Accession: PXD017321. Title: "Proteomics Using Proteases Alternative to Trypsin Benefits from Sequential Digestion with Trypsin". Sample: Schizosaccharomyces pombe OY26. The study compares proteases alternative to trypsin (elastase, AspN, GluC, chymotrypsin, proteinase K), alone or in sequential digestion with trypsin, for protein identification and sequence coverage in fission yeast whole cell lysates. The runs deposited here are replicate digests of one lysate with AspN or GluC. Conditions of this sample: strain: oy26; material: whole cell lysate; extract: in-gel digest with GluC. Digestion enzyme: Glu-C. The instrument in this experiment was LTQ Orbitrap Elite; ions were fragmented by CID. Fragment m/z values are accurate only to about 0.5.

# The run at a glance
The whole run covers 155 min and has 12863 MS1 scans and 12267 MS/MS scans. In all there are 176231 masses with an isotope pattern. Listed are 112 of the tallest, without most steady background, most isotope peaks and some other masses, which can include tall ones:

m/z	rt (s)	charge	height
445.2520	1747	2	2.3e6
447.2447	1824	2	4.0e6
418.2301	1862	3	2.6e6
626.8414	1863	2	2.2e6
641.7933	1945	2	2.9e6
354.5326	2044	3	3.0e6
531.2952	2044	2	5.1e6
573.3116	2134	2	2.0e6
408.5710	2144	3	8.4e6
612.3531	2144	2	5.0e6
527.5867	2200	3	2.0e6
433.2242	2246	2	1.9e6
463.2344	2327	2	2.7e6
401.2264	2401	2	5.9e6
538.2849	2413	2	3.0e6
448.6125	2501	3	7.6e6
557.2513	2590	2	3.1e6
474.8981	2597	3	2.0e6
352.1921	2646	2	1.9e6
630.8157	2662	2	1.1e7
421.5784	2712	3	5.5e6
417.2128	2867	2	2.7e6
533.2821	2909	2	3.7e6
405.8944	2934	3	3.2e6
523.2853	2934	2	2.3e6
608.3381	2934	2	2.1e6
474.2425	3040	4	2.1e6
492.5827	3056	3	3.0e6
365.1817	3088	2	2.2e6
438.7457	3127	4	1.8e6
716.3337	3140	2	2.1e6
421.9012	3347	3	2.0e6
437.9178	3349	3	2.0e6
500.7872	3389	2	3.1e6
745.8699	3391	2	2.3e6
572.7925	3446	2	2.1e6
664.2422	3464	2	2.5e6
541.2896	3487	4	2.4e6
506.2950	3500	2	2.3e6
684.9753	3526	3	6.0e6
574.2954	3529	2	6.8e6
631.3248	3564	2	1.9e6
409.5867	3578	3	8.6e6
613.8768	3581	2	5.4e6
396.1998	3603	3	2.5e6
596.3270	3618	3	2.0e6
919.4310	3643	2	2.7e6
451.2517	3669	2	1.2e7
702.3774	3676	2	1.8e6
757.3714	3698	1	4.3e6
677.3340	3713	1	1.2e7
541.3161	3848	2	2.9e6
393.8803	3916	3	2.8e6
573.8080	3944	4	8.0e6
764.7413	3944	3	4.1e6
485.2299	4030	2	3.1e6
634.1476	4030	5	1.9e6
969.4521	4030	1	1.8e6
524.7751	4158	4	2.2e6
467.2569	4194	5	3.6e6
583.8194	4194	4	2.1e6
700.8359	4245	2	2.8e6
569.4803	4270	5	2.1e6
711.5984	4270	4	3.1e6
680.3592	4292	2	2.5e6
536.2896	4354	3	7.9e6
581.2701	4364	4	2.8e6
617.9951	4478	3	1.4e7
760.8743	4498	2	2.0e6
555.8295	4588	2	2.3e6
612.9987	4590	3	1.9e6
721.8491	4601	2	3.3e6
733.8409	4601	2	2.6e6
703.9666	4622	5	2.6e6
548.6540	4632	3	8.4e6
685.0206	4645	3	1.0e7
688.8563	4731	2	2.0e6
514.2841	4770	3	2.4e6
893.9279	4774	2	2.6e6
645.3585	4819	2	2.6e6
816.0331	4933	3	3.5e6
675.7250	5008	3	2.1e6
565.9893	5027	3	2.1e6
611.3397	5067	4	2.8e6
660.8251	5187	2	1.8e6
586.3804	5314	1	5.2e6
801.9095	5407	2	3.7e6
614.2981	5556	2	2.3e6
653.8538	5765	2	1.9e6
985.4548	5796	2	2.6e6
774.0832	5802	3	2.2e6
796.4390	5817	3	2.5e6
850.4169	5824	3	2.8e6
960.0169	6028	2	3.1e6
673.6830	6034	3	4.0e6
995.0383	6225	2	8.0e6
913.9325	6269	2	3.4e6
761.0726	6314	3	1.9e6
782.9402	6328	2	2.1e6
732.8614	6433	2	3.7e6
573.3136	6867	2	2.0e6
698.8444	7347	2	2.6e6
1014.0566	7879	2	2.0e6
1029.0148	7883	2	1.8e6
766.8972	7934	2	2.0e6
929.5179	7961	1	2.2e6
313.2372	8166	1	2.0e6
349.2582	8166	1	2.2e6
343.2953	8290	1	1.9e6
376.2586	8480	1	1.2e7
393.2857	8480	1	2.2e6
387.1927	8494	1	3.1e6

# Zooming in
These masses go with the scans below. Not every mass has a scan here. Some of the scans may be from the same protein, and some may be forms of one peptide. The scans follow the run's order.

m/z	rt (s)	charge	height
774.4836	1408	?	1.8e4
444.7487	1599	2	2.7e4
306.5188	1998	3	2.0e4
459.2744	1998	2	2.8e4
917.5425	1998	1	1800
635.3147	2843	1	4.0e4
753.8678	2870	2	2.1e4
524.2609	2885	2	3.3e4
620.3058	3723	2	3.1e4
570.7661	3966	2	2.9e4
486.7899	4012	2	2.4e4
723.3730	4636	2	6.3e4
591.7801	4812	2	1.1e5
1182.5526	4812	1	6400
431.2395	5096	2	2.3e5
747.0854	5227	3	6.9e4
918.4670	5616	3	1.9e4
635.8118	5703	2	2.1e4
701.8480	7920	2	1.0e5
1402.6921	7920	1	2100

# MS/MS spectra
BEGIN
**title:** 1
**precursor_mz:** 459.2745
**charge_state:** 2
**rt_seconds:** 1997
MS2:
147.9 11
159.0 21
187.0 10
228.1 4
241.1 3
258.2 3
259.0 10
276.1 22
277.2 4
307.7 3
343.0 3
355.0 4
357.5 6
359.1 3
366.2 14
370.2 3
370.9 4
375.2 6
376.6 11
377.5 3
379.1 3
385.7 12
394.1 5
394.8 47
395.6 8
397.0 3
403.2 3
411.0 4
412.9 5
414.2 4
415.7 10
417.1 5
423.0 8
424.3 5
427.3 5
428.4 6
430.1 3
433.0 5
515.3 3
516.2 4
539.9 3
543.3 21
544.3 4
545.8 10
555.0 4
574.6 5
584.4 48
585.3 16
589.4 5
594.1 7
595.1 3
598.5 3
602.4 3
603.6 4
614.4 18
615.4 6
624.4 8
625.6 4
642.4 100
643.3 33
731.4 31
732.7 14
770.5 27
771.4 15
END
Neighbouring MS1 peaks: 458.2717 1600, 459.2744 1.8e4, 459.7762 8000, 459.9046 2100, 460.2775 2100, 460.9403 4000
Leading candidate: SVTRVVKE
Confidence: very strong
Other possibilities: none
Protein: Actin cytoskeleton-regulatory complex protein pan1 (pan1, Q10172)
Peaks accounted for:
- y1, 147.9
- a2, 159.0
- b2, 187.0
- y2-NH3, 259.0
- y2, 276.1
- y6++, 366.2
- y3, 375.2
- b7++, 385.7
- y7++, 415.7
- a5, 515.3
- b5, 543.3
- b5 13C, 544.3
- a6, 614.4
- b6-H2O, 624.4
- b6, 642.4
- b6 13C, 643.3
- y6, 731.4
- b7, 770.5
- b7 13C, 771.4

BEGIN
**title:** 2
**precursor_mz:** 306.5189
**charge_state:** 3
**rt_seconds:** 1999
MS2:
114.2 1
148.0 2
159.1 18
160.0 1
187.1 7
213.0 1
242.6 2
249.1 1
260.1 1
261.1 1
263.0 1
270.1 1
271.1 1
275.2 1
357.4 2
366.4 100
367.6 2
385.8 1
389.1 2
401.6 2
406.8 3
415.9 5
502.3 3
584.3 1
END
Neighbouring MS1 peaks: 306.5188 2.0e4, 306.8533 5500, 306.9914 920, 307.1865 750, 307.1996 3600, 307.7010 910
The same neutral mass as scan 1, at another charge and at about the same time. Shared peaks include that scan's b2, y1, y6++ and y7++.
Leading candidate: SVTRVVKE
Confidence: strong
Other possibilities: none
Protein: Actin cytoskeleton-regulatory complex protein pan1 (pan1, Q10172)
Peaks accounted for:
- y1, 148.0
- a2, 159.1
- b2, 187.1
- y6++, 366.4
- y7-H2O++, 406.8
- y7++, 415.9

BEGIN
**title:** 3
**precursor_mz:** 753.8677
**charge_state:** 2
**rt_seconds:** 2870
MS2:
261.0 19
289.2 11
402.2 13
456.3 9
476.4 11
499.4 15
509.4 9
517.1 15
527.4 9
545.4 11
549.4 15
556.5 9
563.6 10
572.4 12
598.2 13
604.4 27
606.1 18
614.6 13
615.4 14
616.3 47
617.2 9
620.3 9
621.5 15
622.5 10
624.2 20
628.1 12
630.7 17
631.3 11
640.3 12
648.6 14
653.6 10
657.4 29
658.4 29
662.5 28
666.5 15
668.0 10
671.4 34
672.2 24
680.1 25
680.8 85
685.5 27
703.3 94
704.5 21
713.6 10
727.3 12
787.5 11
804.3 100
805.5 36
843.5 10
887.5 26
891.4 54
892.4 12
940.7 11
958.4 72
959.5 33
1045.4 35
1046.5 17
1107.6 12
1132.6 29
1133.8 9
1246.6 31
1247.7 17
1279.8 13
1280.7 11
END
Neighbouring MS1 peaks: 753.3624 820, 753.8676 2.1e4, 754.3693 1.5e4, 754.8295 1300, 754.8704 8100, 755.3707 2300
Leading candidate: VKATSESPSASSNLE
Confidence: very strong
Other possibilities: none
Protein: Actin cytoskeleton-regulatory complex protein pan1 (pan1, Q10172)
Peaks accounted for:
- y2, 261.0
- y5, 549.4
- b6-H2O, 598.2
- b6, 616.3
- b6 13C, 617.2
- y6, 620.3
- b14++, 680.8
- b7, 703.3
- y8, 804.3
- y8 13C, 805.5
- b9, 887.5
- y9, 891.4
- y9 13C, 892.4
- b10, 958.4
- b10 13C, 959.5
- b11, 1045.4
- b11 13C, 1046.5
- b12, 1132.6
- b13, 1246.6
- b13 13C, 1247.7

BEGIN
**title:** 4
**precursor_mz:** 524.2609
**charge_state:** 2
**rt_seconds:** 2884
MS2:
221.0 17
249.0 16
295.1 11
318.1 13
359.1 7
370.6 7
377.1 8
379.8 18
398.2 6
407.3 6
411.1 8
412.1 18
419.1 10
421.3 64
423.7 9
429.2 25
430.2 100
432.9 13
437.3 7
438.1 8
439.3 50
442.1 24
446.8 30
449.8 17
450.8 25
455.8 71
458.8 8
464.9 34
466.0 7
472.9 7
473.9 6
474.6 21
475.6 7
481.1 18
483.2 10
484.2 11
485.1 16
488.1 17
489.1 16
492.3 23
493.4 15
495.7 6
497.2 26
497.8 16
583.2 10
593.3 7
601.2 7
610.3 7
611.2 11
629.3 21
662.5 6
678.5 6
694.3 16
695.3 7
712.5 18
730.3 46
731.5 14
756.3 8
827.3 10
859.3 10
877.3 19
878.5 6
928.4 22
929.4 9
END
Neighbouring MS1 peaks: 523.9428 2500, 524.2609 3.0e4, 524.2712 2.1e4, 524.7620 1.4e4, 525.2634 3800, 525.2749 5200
Leading candidate: none found

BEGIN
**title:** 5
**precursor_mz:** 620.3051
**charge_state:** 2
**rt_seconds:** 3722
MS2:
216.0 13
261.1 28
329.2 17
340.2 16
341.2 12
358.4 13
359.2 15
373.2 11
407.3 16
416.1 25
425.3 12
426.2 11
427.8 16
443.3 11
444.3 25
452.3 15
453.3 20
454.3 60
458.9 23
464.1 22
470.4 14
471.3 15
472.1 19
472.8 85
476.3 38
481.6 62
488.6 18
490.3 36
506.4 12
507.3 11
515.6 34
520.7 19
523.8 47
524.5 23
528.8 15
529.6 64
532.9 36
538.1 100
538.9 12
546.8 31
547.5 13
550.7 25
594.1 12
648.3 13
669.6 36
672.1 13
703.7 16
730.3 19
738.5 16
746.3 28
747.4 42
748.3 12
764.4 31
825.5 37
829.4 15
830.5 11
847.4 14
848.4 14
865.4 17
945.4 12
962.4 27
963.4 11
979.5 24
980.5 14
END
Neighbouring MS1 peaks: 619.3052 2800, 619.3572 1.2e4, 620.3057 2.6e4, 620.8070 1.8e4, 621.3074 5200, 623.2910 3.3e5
Leading candidate: QMKNYVTNIE
Confidence: strong
Other possibilities: none
Protein: Actin cytoskeleton-regulatory complex protein pan1 (pan1, Q10172)
Peaks accounted for:
- y2, 261.1
- y4, 476.3
- b9++, 546.8
- b5-NH3, 648.3
- y6, 738.5
- b6-H2O, 746.3
- b6, 764.4
- b7-H2O, 847.4
- b7, 865.4
- b8-NH3 or y8-H2O, 962.4
- b8, 979.5

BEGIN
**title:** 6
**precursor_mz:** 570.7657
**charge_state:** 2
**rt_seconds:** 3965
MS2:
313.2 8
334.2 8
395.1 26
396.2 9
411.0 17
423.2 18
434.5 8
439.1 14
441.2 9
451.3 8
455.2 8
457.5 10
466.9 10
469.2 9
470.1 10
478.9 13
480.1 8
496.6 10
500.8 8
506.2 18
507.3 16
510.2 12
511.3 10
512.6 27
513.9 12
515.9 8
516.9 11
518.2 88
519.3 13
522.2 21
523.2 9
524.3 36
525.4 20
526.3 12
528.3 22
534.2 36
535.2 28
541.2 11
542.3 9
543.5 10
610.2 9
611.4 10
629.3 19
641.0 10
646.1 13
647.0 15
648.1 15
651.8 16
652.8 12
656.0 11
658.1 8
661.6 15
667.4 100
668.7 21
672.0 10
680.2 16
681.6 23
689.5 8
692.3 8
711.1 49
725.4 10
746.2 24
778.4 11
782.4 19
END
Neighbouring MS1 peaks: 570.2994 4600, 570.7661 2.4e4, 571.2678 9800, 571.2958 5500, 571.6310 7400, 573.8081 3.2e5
Leading candidate: unidentified

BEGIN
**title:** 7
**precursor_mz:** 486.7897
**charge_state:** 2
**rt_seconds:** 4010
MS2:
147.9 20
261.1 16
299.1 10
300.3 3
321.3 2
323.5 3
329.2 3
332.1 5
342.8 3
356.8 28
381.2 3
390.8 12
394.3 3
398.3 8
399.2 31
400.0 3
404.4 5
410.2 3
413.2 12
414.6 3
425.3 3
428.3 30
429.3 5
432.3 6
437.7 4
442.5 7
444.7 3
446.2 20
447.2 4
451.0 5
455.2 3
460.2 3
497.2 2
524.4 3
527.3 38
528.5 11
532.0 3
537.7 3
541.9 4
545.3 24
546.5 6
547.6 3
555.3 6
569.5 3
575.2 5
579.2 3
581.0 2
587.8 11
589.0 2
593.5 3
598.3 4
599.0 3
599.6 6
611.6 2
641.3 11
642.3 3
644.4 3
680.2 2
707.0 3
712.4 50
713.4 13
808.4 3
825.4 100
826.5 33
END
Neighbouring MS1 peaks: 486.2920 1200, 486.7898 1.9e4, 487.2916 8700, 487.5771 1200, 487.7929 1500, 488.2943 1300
Leading candidate: KSLVVNALE
Confidence: very strong
Other possibilities: none
Protein: Actin cytoskeleton-regulatory complex protein pan1 (pan1, Q10172)
Peaks accounted for:
- y1, 147.9
- y2, 261.1
- b3, 329.2
- y3, 332.1
- b7++, 356.8
- b4-H2O, 410.2
- b8++, 413.2
- b4, 428.3
- b4 13C, 429.3
- y4, 446.2
- y4 13C, 447.2
- b5, 527.3
- b5 13C, 528.5
- y5, 545.3
- b6, 641.3
- b6 13C, 642.3
- y6, 644.4
- b7, 712.4
- b7 13C, 713.4
- b8-NH3, 808.4
- b8, 825.4
- b8 13C, 826.5

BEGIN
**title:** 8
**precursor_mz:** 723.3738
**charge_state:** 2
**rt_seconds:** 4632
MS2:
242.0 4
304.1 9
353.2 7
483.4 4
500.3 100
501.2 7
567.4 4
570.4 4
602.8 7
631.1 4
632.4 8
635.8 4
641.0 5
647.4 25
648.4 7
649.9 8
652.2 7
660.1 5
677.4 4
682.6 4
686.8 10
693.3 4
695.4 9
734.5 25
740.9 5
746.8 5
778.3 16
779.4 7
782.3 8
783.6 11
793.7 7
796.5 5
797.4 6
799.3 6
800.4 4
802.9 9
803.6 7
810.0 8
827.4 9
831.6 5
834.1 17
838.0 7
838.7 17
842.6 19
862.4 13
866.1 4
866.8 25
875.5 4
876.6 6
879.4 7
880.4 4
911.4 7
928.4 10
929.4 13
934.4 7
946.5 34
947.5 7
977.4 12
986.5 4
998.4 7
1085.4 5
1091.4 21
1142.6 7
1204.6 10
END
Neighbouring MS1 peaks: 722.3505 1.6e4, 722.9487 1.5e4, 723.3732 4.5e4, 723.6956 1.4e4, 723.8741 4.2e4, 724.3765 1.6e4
Leading candidate: AAVLNDQSFPVRE
Confidence: very strong
Other possibilities: none
Protein: Transcription initiation factor TFIID subunit 14 (tfg3, O94436)
Peaks accounted for:
- b3, 242.0
- y2, 304.1
- y4, 500.3
- y4 13C, 501.2
- b6-NH3, 567.4
- y10++, 602.8
- y5, 647.4
- y5 13C, 648.4
- b12++, 649.9
- b7-NH3, 695.4
- y6, 734.5
- b8-NH3, 782.3
- b8, 799.3
- b8 13C, 800.4
- y7, 862.4
- b9-H2O, 928.4
- b9-NH3, 929.4
- b9, 946.5
- b9 13C, 947.5
- y8, 977.4
- y9, 1091.4
- b11, 1142.6
- y10, 1204.6

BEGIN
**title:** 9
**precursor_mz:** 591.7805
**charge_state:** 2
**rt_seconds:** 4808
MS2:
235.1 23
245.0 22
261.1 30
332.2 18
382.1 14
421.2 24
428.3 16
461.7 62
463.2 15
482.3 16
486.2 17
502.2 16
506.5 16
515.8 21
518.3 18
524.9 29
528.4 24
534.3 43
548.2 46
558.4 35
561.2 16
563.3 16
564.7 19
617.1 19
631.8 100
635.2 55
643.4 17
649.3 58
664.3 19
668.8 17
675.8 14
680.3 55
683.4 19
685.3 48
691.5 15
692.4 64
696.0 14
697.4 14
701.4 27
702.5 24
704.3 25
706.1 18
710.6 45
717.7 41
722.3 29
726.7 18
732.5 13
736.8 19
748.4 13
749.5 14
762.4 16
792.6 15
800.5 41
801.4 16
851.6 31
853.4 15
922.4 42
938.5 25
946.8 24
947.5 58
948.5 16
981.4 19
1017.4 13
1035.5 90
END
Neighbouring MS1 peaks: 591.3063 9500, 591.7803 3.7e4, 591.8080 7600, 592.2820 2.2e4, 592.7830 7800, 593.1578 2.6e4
Leading candidate: YEQITSEALE
Confidence: very strong
Other possibilities: none
Protein: Large ribosomal subunit protein uL16A (rpl1001, Q09127) (or a close relative)
Peaks accounted for:
- y2, 261.1
- y3, 332.2
- b3, 421.2
- b4, 534.3
- y5, 548.2
- b5, 635.2
- y6, 649.3
- b6-H2O, 704.3
- b6, 722.3
- y7, 762.4
- b8, 922.4
- b9-H2O, 1017.4
- b9, 1035.5

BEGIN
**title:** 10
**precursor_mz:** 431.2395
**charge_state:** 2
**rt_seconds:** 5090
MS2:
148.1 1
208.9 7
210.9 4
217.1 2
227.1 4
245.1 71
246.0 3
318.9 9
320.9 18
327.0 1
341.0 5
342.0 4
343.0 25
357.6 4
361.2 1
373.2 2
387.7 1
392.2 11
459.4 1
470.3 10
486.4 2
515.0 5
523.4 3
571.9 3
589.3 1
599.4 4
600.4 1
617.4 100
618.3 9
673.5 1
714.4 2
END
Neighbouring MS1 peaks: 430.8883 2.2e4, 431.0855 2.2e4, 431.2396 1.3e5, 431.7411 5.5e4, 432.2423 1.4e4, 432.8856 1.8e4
Leading candidate: VKELFPE
Confidence: weak
Other possibilities: KLDLFPE - very weak
Another sequence also explains some of the peaks.
Peaks accounted for, assuming the first:
- y1, 148.1
- y2-H2O, 227.1
- y2, 245.1
- y3, 392.2
- b4, 470.3
- b5-H2O, 599.4
- b5, 617.4
- b5 13C, 618.3

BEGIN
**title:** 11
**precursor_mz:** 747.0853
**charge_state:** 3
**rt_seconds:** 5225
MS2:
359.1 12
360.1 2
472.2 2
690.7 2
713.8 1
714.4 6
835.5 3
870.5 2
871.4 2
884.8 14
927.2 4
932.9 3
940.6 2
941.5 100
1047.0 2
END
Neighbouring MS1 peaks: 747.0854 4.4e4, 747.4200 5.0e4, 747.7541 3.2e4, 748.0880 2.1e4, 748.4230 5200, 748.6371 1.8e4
Leading candidate: (ac)-TTVKRTVRLITDQNVLPGGE
Confidence: strong
Other possibilities: none
Protein: Transcription initiation factor TFIID subunit 14 (tfg3, O94436)
Peaks accounted for:
- y4, 359.1
- y4 13C, 360.1
- b14++, 835.5
- b15++ or y16++, 884.8
- b16++, 941.5

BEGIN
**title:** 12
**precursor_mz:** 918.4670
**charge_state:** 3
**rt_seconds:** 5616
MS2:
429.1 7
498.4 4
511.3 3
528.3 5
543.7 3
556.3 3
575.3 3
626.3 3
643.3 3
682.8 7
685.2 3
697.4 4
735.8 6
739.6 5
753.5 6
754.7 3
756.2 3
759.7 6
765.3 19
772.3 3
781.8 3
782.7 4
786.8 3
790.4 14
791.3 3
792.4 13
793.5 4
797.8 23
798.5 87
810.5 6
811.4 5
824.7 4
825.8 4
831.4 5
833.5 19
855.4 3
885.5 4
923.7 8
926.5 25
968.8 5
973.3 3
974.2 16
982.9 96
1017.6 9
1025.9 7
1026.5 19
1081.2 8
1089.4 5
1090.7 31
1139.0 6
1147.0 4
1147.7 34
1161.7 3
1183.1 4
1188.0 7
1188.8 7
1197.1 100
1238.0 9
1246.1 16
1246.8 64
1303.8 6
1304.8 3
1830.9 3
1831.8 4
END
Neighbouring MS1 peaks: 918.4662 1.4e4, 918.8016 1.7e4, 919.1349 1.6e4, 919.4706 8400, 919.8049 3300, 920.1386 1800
Leading candidate: NNIRAKLLPSAANDDAWLSQNVVDE
Confidence: very strong
Other possibilities: none
Protein: Actin cytoskeleton-regulatory complex protein pan1 (pan1, Q10172)
Peaks accounted for:
- b4, 498.4
- y5, 575.3
- y6-H2O, 685.2
- b6, 697.4
- b21+++, 765.3
- y7-H2O, 772.3
- y7, 790.4
- y7 13C, 791.3
- b7-H2O or b22-H2O+++, 792.4
- b15++, 797.8
- b22+++, 798.5
- b7, 810.5
- y8-H2O, 885.5
- b8, 923.7
- b17++, 926.5
- b18++, 982.9
- b19++, 1026.5
- b20-H2O++, 1081.2
- y9, 1089.4
- b11-NH3, 1161.7
- b22++, 1197.1
- b23-NH3++, 1238.0
- b23++, 1246.1
- b24++, 1303.8
- y17, 1830.9
- y17 13C, 1831.8

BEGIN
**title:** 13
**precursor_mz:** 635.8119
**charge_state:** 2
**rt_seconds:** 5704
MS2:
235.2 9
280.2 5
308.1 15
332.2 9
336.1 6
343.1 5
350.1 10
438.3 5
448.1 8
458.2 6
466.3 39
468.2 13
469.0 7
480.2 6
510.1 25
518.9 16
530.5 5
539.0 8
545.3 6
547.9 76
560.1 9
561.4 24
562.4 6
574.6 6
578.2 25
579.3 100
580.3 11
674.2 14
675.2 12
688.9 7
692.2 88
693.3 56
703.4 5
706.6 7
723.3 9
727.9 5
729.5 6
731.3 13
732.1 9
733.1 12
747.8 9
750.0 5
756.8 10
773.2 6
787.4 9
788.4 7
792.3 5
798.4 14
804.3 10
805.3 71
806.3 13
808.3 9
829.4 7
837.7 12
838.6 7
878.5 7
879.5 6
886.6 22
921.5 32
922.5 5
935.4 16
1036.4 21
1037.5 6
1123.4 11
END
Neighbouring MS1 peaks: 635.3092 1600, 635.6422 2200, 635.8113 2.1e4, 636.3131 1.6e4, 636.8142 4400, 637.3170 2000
Leading candidate: SAPPIINDIDSE
Confidence: very strong
Other possibilities: none
Protein: Actin cytoskeleton-regulatory complex protein pan1 (pan1, Q10172)
Peaks accounted for:
- y2, 235.2
- b4-NH3, 336.1
- y3, 350.1
- a5, 438.3
- b5-H2O, 448.1
- b5, 466.3
- b6-H2O, 561.4
- b6-H2O 13C, 562.4
- y5, 578.2
- b6, 579.3
- b6 13C, 580.3
- y6-H2O, 674.2
- y6, 692.2
- y7-H2O, 787.4
- y7, 805.3
- y7 13C, 806.3
- b8, 808.3
- b9, 921.5
- b9 13C, 922.5
- b10, 1036.4
- b10 13C, 1037.5
- b11, 1123.4

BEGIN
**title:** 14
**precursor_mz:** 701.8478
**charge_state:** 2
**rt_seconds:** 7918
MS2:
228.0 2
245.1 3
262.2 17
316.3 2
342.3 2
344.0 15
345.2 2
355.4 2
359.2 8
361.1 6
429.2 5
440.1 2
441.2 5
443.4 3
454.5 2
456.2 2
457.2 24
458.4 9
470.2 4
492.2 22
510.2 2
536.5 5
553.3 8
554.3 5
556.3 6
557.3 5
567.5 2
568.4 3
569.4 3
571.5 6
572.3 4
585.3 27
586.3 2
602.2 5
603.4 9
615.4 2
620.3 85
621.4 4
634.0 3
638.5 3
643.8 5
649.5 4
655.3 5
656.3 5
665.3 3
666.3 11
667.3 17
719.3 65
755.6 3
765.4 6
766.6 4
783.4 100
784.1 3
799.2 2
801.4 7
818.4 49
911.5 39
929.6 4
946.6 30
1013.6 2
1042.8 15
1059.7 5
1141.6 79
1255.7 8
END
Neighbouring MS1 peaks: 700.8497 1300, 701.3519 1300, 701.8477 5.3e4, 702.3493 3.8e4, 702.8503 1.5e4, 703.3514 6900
Leading candidate: DDLLQVVQMVNE
Confidence: very strong
Other possibilities: none
Protein: Transcription initiation factor TFIID subunit 14 (tfg3, O94436)
Peaks accounted for:
- y2-NH3, 245.1
- y2, 262.2
- b3, 344.0
- y3, 361.1
- a4, 429.2
- b4, 457.2
- y4, 492.2
- b5-NH3, 568.4
- b5, 585.3
- b5 13C, 586.3
- y5-H2O, 602.2
- y5-NH3, 603.4
- y5, 620.3
- y5 13C, 621.4
- b6-H2O, 666.3
- b6-NH3, 667.3
- y6, 719.3
- b7-H2O, 765.4
- b7, 783.4
- y7-NH3, 801.4
- y7, 818.4
- b8, 911.5
- y8, 946.6
- b10, 1141.6
- b11, 1255.7

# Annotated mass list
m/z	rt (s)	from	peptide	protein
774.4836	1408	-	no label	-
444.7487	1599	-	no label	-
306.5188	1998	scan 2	SVTRVVKE	pan1
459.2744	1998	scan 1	SVTRVVKE	pan1
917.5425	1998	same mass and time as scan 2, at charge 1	SVTRVVKE	pan1
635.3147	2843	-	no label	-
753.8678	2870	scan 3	VKATSESPSASSNLE	pan1
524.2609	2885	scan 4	no label	-
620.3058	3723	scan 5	QMKNYVTNIE	pan1
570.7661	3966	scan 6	no label	-
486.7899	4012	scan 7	KSLVVNALE	pan1
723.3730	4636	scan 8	AAVLNDQSFPVRE	tfg3
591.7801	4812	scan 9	YEQITSEALE	rpl1001 (or a close relative)
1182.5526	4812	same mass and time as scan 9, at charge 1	YEQITSEALE	rpl1001 (or a close relative)
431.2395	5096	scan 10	VKELFPE (only a guess)	-
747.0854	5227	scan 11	(ac)-TTVKRTVRLITDQNVLPGGE	tfg3
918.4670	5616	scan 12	NNIRAKLLPSAANDDAWLSQNVVDE	pan1
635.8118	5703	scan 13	SAPPIINDIDSE	pan1
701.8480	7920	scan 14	DDLLQVVQMVNE	tfg3
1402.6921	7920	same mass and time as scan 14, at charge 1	DDLLQVVQMVNE	tfg3

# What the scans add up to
- Scans 1, 2, 3, 5, 7, 12 and 13: 6 peptides of Actin cytoskeleton-regulatory complex protein pan1 (pan1, Q10172). These scans cover residues 986-997, 1008-1016, 1136-1178 and 1213-1227 of its 1794 residues.
- Scans 8, 11 and 14: 3 peptides of Transcription initiation factor TFIID subunit 14 (tfg3, O94436). These scans cover residues 2-34 and 188-199 of its 241 residues.